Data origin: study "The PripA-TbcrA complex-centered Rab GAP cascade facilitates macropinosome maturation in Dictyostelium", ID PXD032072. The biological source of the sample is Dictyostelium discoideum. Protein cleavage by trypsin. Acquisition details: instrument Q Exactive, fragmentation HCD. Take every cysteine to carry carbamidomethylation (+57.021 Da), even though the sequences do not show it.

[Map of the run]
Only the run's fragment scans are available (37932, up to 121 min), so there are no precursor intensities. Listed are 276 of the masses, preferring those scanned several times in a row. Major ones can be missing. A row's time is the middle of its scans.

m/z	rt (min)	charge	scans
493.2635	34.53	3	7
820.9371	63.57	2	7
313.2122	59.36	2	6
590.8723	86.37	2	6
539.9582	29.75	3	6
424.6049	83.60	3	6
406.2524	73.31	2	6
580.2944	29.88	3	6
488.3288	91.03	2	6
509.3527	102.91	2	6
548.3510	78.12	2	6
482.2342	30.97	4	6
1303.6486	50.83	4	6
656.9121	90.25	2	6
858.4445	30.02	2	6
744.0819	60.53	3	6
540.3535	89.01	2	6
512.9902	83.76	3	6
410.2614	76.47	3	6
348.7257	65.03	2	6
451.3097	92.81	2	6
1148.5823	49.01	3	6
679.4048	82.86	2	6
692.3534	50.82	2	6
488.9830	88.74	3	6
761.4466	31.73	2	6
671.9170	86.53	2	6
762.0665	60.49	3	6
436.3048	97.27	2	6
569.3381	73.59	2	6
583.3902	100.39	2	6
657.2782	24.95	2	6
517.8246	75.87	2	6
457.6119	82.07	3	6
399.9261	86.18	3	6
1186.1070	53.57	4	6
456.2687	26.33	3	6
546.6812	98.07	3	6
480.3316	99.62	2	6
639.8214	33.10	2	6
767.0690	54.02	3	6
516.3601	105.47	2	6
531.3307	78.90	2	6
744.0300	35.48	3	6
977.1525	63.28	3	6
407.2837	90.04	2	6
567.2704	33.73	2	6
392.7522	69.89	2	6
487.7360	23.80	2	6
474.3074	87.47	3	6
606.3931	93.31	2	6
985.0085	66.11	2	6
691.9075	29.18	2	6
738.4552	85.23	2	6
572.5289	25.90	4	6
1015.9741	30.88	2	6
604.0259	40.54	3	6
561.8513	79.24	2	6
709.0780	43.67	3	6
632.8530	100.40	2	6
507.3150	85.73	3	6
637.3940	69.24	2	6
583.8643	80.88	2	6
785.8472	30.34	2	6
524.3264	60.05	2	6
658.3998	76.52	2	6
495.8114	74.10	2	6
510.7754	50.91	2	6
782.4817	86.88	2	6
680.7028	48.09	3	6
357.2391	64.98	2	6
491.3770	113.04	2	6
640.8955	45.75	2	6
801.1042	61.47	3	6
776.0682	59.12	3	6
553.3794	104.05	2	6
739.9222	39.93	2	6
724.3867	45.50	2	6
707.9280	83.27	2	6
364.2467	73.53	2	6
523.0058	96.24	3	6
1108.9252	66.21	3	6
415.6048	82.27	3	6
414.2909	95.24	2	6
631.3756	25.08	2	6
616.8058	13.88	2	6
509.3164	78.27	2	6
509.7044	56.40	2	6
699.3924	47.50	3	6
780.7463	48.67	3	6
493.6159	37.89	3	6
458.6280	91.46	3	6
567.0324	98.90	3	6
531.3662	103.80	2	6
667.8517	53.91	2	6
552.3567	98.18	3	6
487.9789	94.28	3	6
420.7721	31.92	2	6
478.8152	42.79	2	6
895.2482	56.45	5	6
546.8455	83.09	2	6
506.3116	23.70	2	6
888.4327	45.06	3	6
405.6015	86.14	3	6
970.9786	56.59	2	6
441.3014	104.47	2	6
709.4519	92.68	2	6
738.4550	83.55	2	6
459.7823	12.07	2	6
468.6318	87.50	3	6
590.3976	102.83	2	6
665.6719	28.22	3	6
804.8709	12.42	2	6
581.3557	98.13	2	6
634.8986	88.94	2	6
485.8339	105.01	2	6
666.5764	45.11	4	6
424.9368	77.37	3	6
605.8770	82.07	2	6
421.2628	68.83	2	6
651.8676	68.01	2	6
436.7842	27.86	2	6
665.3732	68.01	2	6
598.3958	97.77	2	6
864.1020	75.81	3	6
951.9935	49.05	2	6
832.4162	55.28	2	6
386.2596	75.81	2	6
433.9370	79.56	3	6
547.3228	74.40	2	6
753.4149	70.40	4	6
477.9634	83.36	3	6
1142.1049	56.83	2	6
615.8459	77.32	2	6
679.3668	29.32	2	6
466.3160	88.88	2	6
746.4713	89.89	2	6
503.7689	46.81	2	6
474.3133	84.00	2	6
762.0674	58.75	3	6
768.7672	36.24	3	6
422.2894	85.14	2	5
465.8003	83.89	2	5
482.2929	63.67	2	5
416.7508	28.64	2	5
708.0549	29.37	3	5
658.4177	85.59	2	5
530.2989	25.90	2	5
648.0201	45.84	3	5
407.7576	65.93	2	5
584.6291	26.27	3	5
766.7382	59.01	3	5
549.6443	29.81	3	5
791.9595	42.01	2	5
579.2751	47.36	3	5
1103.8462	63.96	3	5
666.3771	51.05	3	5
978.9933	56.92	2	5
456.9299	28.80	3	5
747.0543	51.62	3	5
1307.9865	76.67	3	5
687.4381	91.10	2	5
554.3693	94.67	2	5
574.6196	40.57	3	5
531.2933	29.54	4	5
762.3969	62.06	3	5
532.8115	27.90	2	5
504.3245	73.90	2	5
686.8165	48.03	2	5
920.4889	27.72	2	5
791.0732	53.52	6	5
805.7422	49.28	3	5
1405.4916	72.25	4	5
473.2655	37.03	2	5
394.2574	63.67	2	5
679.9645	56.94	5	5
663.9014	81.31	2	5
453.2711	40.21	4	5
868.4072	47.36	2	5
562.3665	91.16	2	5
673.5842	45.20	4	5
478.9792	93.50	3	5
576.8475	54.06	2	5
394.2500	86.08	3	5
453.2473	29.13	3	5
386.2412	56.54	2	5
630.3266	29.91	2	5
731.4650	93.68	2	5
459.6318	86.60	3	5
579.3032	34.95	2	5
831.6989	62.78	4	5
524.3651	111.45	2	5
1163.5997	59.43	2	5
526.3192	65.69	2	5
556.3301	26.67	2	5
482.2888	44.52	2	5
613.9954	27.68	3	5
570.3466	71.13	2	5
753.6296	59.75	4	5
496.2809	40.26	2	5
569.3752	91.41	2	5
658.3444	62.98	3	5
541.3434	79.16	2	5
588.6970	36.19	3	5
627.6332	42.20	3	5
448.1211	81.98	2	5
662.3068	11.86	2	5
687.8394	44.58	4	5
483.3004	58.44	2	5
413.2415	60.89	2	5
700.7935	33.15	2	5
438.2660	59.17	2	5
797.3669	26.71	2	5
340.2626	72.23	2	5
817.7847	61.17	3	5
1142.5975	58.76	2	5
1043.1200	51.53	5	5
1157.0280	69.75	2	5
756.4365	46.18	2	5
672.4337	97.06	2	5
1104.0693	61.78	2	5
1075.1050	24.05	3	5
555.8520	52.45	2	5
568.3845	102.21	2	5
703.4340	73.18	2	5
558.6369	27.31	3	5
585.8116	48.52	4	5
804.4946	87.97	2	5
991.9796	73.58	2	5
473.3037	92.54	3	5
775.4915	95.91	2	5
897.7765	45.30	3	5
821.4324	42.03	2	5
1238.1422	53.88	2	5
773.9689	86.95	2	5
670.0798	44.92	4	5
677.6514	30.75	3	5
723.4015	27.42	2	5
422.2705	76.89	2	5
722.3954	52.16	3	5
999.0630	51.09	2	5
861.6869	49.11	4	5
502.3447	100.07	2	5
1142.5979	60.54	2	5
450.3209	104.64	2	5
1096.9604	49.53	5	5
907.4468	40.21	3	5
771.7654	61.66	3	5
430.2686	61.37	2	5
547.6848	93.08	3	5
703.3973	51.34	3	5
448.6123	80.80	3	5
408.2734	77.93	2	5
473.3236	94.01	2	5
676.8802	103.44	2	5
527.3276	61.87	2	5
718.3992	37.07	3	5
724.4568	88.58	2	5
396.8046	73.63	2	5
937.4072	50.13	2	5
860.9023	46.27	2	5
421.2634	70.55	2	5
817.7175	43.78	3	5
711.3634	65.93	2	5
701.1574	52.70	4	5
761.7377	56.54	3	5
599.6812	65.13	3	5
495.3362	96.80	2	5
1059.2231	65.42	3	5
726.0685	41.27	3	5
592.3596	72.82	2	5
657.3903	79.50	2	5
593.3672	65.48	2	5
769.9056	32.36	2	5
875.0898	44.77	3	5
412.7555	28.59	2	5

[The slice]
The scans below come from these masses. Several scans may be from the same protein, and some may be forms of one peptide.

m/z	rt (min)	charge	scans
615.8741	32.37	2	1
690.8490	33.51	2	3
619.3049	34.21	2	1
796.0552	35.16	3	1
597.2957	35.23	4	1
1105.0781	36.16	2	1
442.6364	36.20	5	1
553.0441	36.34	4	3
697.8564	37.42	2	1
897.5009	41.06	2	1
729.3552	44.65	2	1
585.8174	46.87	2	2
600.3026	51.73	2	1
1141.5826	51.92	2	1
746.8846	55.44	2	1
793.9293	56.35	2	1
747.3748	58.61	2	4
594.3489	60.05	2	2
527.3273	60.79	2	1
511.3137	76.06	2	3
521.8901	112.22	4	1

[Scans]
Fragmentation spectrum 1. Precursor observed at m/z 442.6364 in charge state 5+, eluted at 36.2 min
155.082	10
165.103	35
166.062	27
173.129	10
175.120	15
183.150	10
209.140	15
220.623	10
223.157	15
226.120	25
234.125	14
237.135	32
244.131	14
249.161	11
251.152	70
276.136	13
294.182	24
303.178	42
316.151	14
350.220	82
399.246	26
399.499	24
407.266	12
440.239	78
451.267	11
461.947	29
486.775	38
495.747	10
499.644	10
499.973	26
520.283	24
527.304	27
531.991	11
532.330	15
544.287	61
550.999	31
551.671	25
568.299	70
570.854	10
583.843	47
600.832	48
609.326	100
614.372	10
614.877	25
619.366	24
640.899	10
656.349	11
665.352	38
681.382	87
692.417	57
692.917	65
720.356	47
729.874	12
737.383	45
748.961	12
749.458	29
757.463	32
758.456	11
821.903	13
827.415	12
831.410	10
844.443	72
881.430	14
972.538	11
Potential peptides:
#1 VIHVTSNEELDKYLQHQR	near certain, 99%
Source protein: Thioredoxin-3 (trxC, P29447)
Peaks accounted for: 175.12 = y1 | 209.14 = internal HV-CO | 220.62 = y3 2+ | 223.16 = internal IH-CO | 237.14 = internal HV | 244.13 = internal DK | 251.15 = internal IH | 276.14 = y4-NH3 2+ | 303.18 = y2 | 350.22 = b3 | 440.24 = y3 | 451.27 = internal IHVT | 486.78 = y7 2+ | 520.28 = internal LDKY | 532.33 = b5-H2O | 544.29 = y8 2+ | 568.30 = y4 | 600.83 = y9 2+ | 619.37 = b6-H2O | 656.35 = y10-H2O 2+ | 665.35 = y10 2+ | 681.38 = y5 | 729.87 = y11 2+ | 821.90 = y13-NH3 2+ | 827.42 = y6-NH3 | 844.44 = y6 | 972.54 = y7

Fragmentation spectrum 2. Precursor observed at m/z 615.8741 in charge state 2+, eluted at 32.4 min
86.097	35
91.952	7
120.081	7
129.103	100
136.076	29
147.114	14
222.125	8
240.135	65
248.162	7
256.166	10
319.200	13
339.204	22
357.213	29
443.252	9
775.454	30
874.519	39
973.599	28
Potential peptides:
#1 EKVVETLIATK	near certain, 99%
Source protein: Nascent polypeptide-associated complex subunit alpha (nacA, Q54U07)
Peaks accounted for: 86.10 = imm L/I | 129.10 = y1-H2O | 147.11 = y1 | 240.14 = b2-H2O | 248.16 = y2 | 319.20 = y3 | 339.20 = b3-H2O | 357.21 = b3 | 443.25 = internal VETL | 775.45 = y7 | 973.60 = y9

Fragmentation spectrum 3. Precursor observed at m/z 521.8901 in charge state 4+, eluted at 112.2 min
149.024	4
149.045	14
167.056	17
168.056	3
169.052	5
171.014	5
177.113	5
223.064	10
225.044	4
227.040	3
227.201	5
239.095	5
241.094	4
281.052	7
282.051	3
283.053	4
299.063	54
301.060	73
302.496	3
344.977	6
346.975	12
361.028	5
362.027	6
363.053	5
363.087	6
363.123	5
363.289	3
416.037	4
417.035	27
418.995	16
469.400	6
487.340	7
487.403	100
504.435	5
Potential peptides: unassigned

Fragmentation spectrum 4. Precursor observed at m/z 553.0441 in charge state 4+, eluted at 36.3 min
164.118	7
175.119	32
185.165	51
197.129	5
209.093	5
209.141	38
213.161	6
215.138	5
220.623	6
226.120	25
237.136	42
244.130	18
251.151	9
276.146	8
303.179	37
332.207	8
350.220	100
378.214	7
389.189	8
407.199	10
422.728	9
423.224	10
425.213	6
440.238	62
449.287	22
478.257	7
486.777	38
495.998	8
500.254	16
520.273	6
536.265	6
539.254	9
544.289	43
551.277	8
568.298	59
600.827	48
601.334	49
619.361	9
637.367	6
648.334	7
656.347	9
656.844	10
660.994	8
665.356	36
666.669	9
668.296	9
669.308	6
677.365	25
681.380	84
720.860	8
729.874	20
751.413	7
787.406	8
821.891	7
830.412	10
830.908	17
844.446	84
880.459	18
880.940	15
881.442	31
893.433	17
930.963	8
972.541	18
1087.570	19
The same neutral mass as scan 1, in a different charge state and at about the same time. Shared peaks include that scan's y5, y6, y7, y7 2+, y8 2+, y9 2+, y10 2+ and y11 2+.
Potential peptides:
#1 VIHVTSNEELDKYLQHQR	near certain, 99%
Source protein: Thioredoxin-3 (trxC, P29447)
Peaks accounted for: 175.12 = y1 | 185.17 = a2 | 209.14 = internal HV-CO | 213.16 = b2 | 220.62 = y3 2+ | 237.14 = internal HV | 244.13 = internal DK | 251.15 = internal IH | 303.18 = y2 | 332.21 = b3-H2O | 350.22 = b3 | 422.73 = y6 2+ | 425.21 = internal HVTS | 440.24 = y3 | 449.29 = b4 | 478.26 = y7-NH3 2+ | 486.78 = y7 2+ | 544.29 = y8 2+ | 568.30 = y4 | 600.83 = y9 2+ | 601.33 = y9 2+ iso1 | 619.36 = b6-H2O | 637.37 = b6 | 656.35 = y10-H2O 2+ | 656.84 = y10-NH3 2+ | 665.36 = y10 2+ | 681.38 = y5 | 729.87 = y11 2+ | 751.41 = b7 | 821.89 = y13-NH3 2+ | 830.41 = y13 2+ | 830.91 = y13 2+ iso1 | 844.45 = y6 | 880.46 = b8 | 880.94 = y14 2+ | 881.44 = y14 2+ iso1 | 972.54 = y7 | 1087.57 = y8

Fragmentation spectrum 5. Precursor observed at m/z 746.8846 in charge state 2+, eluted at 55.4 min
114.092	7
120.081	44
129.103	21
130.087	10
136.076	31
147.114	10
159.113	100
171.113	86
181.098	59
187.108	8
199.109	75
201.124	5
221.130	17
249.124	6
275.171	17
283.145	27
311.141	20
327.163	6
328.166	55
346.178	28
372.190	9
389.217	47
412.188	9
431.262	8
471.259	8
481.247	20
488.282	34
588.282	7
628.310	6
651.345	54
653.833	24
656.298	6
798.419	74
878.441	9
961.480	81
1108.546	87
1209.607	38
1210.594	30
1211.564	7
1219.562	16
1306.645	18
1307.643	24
Potential peptides:
#1 SVPTFYFYVNGAK	near certain, 99%
Source protein: Thioredoxin-3 (trxC, P29447)
Peaks accounted for: 120.08 = imm F | 129.10 = y1-H2O | 130.09 = y1-NH3 | 136.08 = imm Y | 147.11 = y1 | 159.11 = a2 | 171.11 = internal PT-CO | 181.10 = internal PT-H2O | 187.11 = b2 | 199.11 = internal PT | 201.12 = y2-NH3 | 221.13 = internal TF-CO | 249.12 = internal TF | 275.17 = y3 | 283.15 = internal FY-CO | 311.14 = internal FY | 328.17 = internal PTF-H2O | 346.18 = internal PTF | 372.19 = y4-NH3 | 389.22 = y4 | 412.19 = internal TFY | 471.26 = y5-NH3 | 481.25 = y8 2+ | 488.28 = y5 | 651.35 = y6 | 653.83 = y11 2+ | 798.42 = y7 | 961.48 = y8 | 1108.55 = y9 | 1209.61 = y10 | 1306.65 = y11 | 1307.64 = y11 iso1

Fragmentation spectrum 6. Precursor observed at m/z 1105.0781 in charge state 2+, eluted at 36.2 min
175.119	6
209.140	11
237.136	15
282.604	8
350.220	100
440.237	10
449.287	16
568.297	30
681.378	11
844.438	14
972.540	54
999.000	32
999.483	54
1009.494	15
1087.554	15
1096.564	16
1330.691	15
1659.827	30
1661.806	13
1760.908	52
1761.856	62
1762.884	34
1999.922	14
The same neutral mass as scan 1, at another charge and at about the same time. Recurring here: scan 1's b3, y1, y3, y4, y5, y6 and y7.
Potential peptides:
#1 VIHVTSNEELDKYLQHQR	near certain, 99%
Source protein: Thioredoxin-3 (trxC, P29447)
Peaks accounted for: 175.12 = y1 | 209.14 = internal HV-CO | 237.14 = internal HV | 350.22 = b3 | 440.24 = y3 | 449.29 = b4 | 568.30 = y4 | 681.38 = y5 | 844.44 = y6 | 972.54 = y7 | 999.00 = y16 2+ | 1009.49 = b9 | 1087.55 = y8 | 1096.56 = parent-NH3 2+ | 1659.83 = y13

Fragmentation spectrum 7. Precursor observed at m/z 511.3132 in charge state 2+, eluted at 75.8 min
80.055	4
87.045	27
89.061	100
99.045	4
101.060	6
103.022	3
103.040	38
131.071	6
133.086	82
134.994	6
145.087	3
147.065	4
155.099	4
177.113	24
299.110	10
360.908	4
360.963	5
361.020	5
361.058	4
Potential peptides: no peptide assigned

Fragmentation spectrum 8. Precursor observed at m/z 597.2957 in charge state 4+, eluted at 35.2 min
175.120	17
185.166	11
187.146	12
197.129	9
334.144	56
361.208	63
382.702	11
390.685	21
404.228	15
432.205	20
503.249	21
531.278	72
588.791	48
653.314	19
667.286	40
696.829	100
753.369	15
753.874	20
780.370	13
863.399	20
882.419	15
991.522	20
Potential peptides:
#1 (+42.01)-SHREDLTISEDGQFTAERPR	very likely, 90%
Source protein: Mitochondrial import inner membrane translocase subunit Tim23 (DDB_G0286541, Q54LM9)
Peaks accounted for: 175.12 = y1 | 334.14 = b5 2+ | 390.69 = b6 2+ | 432.21 = b7-H2O 2+ | 531.28 = y9 2+ | 588.79 = y10 2+ | 653.31 = y11 2+ | 667.29 = b5 | 696.83 = y12 2+ | 753.37 = y13 2+ | 753.87 = y13 2+ iso1 | 780.37 = b6 | 863.40 = b7-H2O

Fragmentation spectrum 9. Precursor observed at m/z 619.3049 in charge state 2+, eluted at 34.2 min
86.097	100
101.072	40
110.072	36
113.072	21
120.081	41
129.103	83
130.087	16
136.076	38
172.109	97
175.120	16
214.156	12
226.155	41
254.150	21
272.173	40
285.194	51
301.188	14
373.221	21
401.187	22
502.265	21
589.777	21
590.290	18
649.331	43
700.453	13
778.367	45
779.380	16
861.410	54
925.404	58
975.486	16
Potential peptides: unidentified

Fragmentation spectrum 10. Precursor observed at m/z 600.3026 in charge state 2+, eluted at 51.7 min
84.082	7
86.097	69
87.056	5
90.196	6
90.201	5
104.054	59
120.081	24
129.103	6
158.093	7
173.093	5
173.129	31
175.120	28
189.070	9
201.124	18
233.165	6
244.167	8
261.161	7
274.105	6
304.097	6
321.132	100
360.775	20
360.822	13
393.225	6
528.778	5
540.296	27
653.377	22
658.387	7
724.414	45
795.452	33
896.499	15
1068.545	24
Potential peptides:
#1 MGDTAAIFFAR	near certain, 99%
Source protein: Vegetative-specific protein V4 (lmcB, P14330)
Peaks accounted for: 86.10 = imm L/I | 104.05 = imm M | 120.08 = imm F | 158.09 = y1-NH3 | 173.09 = internal TA | 175.12 = y1 | 189.07 = b2 | 233.17 = internal IF-CO | 261.16 = internal IF | 274.11 = internal GDT | 304.10 = b3 | 393.23 = y3 | 540.30 = y4 | 653.38 = y5 | 724.41 = y6 | 795.45 = y7 | 896.50 = y8 | 1068.55 = y10

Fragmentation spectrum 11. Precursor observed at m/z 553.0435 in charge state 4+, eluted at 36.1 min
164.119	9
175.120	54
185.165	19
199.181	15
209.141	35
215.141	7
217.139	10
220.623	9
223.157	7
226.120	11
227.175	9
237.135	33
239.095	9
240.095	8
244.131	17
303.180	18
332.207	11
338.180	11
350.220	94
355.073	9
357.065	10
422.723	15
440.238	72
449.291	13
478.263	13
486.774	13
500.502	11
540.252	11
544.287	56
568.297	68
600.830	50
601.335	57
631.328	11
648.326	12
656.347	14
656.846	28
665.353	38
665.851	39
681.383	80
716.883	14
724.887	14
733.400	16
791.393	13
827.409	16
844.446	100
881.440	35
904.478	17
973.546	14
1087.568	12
The same neutral mass as scan 1, at another charge and at about the same time. Recurring here: that scan's y3 2+, y4, y5, y6, y7 2+, y8 2+, y9 2+ and y10 2+.
Potential peptides:
#1 VIHVTSNEELDKYLQHQR	near certain, 99%
Source protein: Thioredoxin-3 (trxC, P29447)
Peaks accounted for: 175.12 = y1 | 185.17 = a2 | 209.14 = internal HV-CO | 220.62 = y3 2+ | 237.14 = internal HV | 244.13 = internal DK | 303.18 = y2 | 332.21 = b3-H2O | 350.22 = b3 | 422.72 = y6 2+ | 440.24 = y3 | 449.29 = b4 | 478.26 = y7-NH3 2+ | 486.77 = y7 2+ | 544.29 = y8 2+ | 568.30 = y4 | 600.83 = y9 2+ | 601.34 = y9 2+ iso1 | 656.35 = y10-H2O 2+ | 665.35 = y10 2+ | 665.85 = y10 2+ iso1 | 681.38 = y5 | 733.40 = b7-H2O | 844.45 = y6 | 1087.57 = y8

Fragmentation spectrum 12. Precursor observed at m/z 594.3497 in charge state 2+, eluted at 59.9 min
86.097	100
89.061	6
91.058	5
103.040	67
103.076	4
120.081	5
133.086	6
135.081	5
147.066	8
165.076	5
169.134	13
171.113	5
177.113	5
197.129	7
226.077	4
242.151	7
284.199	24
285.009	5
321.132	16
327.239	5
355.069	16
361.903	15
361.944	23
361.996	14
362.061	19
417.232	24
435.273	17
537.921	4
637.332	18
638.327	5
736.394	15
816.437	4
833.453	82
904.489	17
Potential peptides:
#1 LGLAPVSDIFR	near certain, 99%
Source protein: Nascent polypeptide-associated complex subunit alpha (nacA, Q54U07)
Peaks accounted for: 86.10 = imm L/I | 120.08 = imm F | 169.13 = internal PV-CO | 171.11 = b2 | 197.13 = internal PV | 242.15 = internal GLA | 284.20 = b3 | 417.23 = y7 2+ | 435.27 = y3 | 637.33 = y5 | 736.39 = y6 | 816.44 = y7-NH3 | 833.45 = y7 | 904.49 = y8

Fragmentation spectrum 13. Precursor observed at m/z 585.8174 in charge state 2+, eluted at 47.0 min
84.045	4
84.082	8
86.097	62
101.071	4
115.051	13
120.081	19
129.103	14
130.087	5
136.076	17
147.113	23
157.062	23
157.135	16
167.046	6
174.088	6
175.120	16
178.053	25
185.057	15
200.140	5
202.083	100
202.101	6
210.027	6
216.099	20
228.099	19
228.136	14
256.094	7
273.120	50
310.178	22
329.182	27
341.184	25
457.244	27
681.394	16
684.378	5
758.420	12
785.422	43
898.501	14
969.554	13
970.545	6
Potential peptides:
#1 SNALTNIFYK	near certain, 99%
Source protein: Probable cytochrome b-c1 complex subunit 9 (DDB_G0283669, Q54QR8)
Peaks accounted for: 84.08 = imm K-NH3 | 86.10 = imm L/I | 120.08 = imm F | 129.10 = y1-H2O | 130.09 = y1-NH3 | 136.08 = imm Y | 147.11 = y1 | 174.09 = a2 | 185.06 = b2-NH3 | 200.14 = internal NI-CO | 202.08 = b2 | 216.10 = internal TN | 228.14 = internal NI | 256.09 = b3-NH3 | 273.12 = b3 | 310.18 = y2 | 329.18 = internal LTN | 457.24 = y3 | 684.38 = y5 | 785.42 = y6 | 898.50 = y7 | 969.55 = y8

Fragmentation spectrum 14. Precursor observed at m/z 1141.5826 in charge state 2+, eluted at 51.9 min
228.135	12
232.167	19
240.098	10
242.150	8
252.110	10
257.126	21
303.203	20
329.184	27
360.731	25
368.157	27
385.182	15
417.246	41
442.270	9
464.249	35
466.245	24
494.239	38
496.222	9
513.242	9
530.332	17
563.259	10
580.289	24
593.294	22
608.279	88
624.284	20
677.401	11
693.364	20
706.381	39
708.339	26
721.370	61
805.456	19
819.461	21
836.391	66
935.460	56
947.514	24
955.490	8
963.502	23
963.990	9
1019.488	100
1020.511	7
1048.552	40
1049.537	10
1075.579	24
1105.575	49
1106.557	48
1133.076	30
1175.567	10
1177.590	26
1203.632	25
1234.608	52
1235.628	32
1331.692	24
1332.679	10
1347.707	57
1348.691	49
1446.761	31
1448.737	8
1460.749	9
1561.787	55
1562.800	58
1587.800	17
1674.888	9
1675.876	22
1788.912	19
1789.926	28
Potential peptides: no reliable match

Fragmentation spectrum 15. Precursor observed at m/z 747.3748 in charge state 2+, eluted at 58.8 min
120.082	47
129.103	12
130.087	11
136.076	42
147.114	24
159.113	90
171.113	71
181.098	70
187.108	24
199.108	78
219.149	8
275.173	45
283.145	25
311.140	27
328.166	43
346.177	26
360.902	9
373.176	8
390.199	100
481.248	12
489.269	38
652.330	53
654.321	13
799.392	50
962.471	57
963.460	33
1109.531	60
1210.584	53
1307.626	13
Relative to scan 5, the neutral mass is about 0.98 Da heavier. Recurring here: that scan's b2, y1 and y3. Moved by the same mass: that scan's y4 to 390.20, y5 to 489.27, y6 to 652.33, y7 to 799.39, y8 to 962.47.
Potential peptides:
#1 SVPTFYFYVN(+0.98)GAK	near certain, 99%
Source protein: Thioredoxin-3 (trxC, P29447)
Peaks accounted for: 120.08 = imm F | 129.10 = y1-H2O | 130.09 = y1-NH3 | 136.08 = imm Y | 147.11 = y1 | 159.11 = a2 | 171.11 = internal PT-CO | 181.10 = internal PT-H2O | 187.11 = b2 | 199.11 = internal PT | 275.17 = y3 | 283.15 = internal FY-CO | 311.14 = internal FY | 328.17 = internal PTF-H2O | 346.18 = internal PTF | 373.18 = y4-NH3 | 390.20 = y4 | 489.27 = y5 | 652.33 = y6 | 654.32 = y11 2+ | 799.39 = y7 | 962.47 = y8 | 1109.53 = y9 | 1210.58 = y10 | 1307.63 = y11

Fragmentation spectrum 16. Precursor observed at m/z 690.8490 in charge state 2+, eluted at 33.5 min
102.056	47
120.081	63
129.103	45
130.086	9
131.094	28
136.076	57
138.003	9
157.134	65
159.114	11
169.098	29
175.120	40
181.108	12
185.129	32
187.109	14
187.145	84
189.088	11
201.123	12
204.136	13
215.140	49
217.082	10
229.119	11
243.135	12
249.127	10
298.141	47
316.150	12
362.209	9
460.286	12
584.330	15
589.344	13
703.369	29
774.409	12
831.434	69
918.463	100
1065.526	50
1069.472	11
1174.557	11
Potential peptides:
#1 VSEFSGANEATLR	near certain, 99%
Source protein: Thioredoxin-3 (trxC, P29447)
Peaks accounted for: 102.06 = imm E | 120.08 = imm F | 159.11 = a2 | 169.10 = b2-H2O | 175.12 = y1 | 187.11 = b2 | 187.15 = internal TL-CO | 189.09 = internal SE-CO | 215.14 = internal TL | 217.08 = internal SE | 298.14 = b3-H2O | 316.15 = b3 | 460.29 = y4 | 703.37 = y6 | 774.41 = y7 | 831.43 = y8 | 918.46 = y9 | 1065.53 = y10

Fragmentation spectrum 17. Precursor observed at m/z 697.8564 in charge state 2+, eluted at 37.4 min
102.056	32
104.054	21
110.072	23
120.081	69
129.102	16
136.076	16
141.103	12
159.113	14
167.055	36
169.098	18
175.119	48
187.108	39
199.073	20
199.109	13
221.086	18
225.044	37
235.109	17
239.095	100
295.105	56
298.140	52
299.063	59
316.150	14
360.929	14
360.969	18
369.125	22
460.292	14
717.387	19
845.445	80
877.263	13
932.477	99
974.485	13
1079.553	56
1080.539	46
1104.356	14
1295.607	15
Relative to scan 16, the neutral mass is about 14.01 Da heavier. Recurring here: scan 16's b2, b3, y1 and y4. Shifted by that mass: that scan's y6 to 717.39, y8 to 845.45, y9 to 932.48, y10 to 1079.55.
Potential peptides:
#1 VSEFSGANE(+14.02)ATLR	very likely, 85%
#2 something unlisted	long shot, 15%
Source protein: Thioredoxin-3 (trxC, P29447)
Peaks accounted for: 102.06 = imm E | 120.08 = imm F | 159.11 = a2 | 169.10 = b2-H2O | 175.12 = y1 | 187.11 = b2 | 235.11 = internal FS | 298.14 = b3-H2O | 316.15 = b3 | 460.29 = y4 | 717.39 = y6 | 845.45 = y8 | 932.48 = y9 | 1079.55 = y10 | 1295.61 = y12

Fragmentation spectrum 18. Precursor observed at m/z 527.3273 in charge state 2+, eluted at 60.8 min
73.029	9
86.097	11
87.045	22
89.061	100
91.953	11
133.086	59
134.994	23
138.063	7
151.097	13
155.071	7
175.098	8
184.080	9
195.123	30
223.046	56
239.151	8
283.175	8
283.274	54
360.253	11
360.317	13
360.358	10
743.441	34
Potential peptides: unidentified

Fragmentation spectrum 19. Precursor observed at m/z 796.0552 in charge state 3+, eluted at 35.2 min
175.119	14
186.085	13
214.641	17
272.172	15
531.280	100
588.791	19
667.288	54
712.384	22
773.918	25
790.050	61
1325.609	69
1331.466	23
The same neutral mass as scan 8, in a different charge state and at about the same time. Shared peaks include scan 8's b5, y1, y9 2+ and y10 2+.
Potential peptides:
#1 (+42.01)-SHREDLTISEDGQFTAERPR	very likely, 90%
Source protein: Mitochondrial import inner membrane translocase subunit Tim23 (DDB_G0286541, Q54LM9)
Peaks accounted for: 175.12 = y1 | 214.64 = y3 2+ | 272.17 = y2 | 531.28 = y9 2+ | 588.79 = y10 2+ | 667.29 = b5 | 712.38 = y6-NH3 | 790.05 = parent-H2O 3+ | 1325.61 = b11

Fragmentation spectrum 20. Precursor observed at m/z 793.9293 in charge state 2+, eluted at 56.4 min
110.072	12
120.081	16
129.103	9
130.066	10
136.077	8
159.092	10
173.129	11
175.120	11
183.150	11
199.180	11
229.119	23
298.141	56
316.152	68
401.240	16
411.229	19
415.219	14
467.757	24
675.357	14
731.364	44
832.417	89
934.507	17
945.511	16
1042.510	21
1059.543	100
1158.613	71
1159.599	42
Potential peptides:
#1 IDSIVNLTAEELNR	near certain, 99%
Source protein: Uncharacterized protein (DDB_G0276789, Q7KWW3)
Peaks accounted for: 175.12 = y1 | 229.12 = b2 | 298.14 = b3-H2O | 316.15 = b3 | 411.23 = b4-H2O | 415.22 = internal DSIV | 731.36 = y6 | 832.42 = y7 | 945.51 = y8 | 1042.51 = y9-NH3 | 1059.54 = y9 | 1158.61 = y10

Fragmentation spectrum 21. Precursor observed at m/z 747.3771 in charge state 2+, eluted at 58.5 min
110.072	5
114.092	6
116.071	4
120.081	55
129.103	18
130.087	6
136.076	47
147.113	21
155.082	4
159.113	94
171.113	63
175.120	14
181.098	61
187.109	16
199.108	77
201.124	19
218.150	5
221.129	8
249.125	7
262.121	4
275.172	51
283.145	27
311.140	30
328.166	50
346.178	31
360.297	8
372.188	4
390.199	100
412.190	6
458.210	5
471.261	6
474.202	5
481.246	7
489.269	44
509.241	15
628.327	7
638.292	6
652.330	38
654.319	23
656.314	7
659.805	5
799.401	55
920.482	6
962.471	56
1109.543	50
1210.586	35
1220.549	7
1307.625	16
The same precursor as scan 15 and at about the same time. The peaks in common include that scan's y5, y6, y7, y8, y9, y10, y11 and y11 2+.
Potential peptides:
#1 SVPTFYFYVN(+0.98)GAK	near certain, 99%
Source protein: Thioredoxin-3 (trxC, P29447)
Peaks accounted for: 120.08 = imm F | 129.10 = y1-H2O | 130.09 = y1-NH3 | 136.08 = imm Y | 147.11 = y1 | 159.11 = a2 | 171.11 = internal PT-CO | 181.10 = internal PT-H2O | 187.11 = b2 | 199.11 = internal PT | 201.12 = y2-NH3 | 218.15 = y2 | 221.13 = internal TF-CO | 249.13 = internal TF | 275.17 = y3 | 283.15 = internal FY-CO | 311.14 = internal FY | 328.17 = internal PTF-H2O | 346.18 = internal PTF | 372.19 = y4-H2O | 390.20 = y4 | 412.19 = internal TFY | 458.21 = internal FYF | 474.20 = internal YFY | 489.27 = y5 | 509.24 = internal PTFY | 652.33 = y6 | 654.32 = y11 2+ | 656.31 = internal PTFYF | 799.40 = y7 | 962.47 = y8 | 1109.54 = y9 | 1210.59 = y10 | 1307.63 = y11

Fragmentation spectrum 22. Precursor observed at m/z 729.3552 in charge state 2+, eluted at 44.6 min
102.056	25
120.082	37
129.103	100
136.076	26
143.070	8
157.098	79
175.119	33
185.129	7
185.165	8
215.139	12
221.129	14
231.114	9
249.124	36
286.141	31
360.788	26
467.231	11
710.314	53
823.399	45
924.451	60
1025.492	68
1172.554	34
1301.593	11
Potential peptides:
#1 GVEFTTLNEYER	near certain, 99%
Source protein: Mitochondrial import inner membrane translocase subunit Tim23 (DDB_G0286541, Q54LM9)
Peaks accounted for: 102.06 = imm E | 120.08 = imm F | 129.10 = a2 | 136.08 = imm Y | 157.10 = b2 | 175.12 = y1 | 215.14 = internal TL | 221.13 = internal FT-CO | 231.11 = internal FT-H2O | 249.12 = internal FT | 286.14 = b3 | 467.23 = y3 | 710.31 = y5 | 823.40 = y6 | 924.45 = y7 | 1025.49 = y8 | 1172.55 = y9 | 1301.59 = y10

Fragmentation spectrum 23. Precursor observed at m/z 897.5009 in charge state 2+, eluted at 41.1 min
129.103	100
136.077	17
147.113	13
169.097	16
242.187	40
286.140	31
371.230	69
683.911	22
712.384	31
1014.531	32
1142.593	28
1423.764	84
Potential peptides:
#1 LKEPAIQSNNIYYLK	very likely, 90%
Source protein: Large ribosomal subunit protein uL6m (mrpl6, O21037)
Peaks accounted for: 129.10 = y1-H2O | 136.08 = imm Y | 147.11 = y1 | 169.10 = internal PA | 242.19 = b2 | 371.23 = b3 | 712.38 = y12 2+ | 1014.53 = y8 | 1142.59 = y9 | 1423.76 = y12

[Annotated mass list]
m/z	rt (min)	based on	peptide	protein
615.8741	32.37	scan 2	EKVVETLIATK	nacA
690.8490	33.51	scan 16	VSEFSGANEATLR	trxC
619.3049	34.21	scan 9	not assigned	-
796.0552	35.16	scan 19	(+42.01)-SHREDLTISEDGQFTAERPR	Mitochondrial import inner membrane translocase subunit Tim23 (Q54LM9)
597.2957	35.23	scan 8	(+42.01)-SHREDLTISEDGQFTAERPR	Mitochondrial import inner membrane translocase subunit Tim23 (Q54LM9)
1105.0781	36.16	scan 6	VIHVTSNEELDKYLQHQR	trxC
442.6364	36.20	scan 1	VIHVTSNEELDKYLQHQR	trxC
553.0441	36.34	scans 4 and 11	VIHVTSNEELDKYLQHQR	trxC
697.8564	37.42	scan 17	VSEFSGANE(+14.02)ATLR	trxC
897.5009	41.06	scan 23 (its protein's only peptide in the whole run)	LKEPAIQSNNIYYLK	mrpl6 (rests on one peptide)
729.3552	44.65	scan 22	GVEFTTLNEYER	Mitochondrial import inner membrane translocase subunit Tim23 (Q54LM9)
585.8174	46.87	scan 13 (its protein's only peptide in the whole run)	SNALTNIFYK	DDB_G0283669 (rests on one peptide)
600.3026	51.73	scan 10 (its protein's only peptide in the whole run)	MGDTAAIFFAR	lmcB (rests on one peptide)
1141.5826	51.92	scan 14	not assigned	-
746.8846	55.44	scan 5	SVPTFYFYVNGAK	trxC
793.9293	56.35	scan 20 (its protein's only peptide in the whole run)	IDSIVNLTAEELNR	Uncharacterized protein (Q7KWW3) (rests on one peptide)
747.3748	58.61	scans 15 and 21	SVPTFYFYVN(+0.98)GAK	trxC
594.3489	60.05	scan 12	LGLAPVSDIFR	nacA
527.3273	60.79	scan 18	not assigned	-
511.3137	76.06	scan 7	not assigned	-
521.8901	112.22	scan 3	not assigned	-

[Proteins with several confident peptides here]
- Scans 1, 4, 5, 6, 11, 15, 16, 17 and 21: 3 peptides of Thioredoxin-3 (trxC, P29447). These scans cover residues 4-21 and 72-97 of its 104 residues.
- Scans 2 and 12: 2 peptides of Nascent polypeptide-associated complex subunit alpha (nacA, Q54U07). These scans cover residues 23-33 and 137-147 of its 160 residues.
- Scans 8, 19 and 22: 2 peptides of Mitochondrial import inner membrane translocase subunit Tim23 (DDB_G0286541, Q54LM9). These scans cover residues 2-33 of its 164 residues.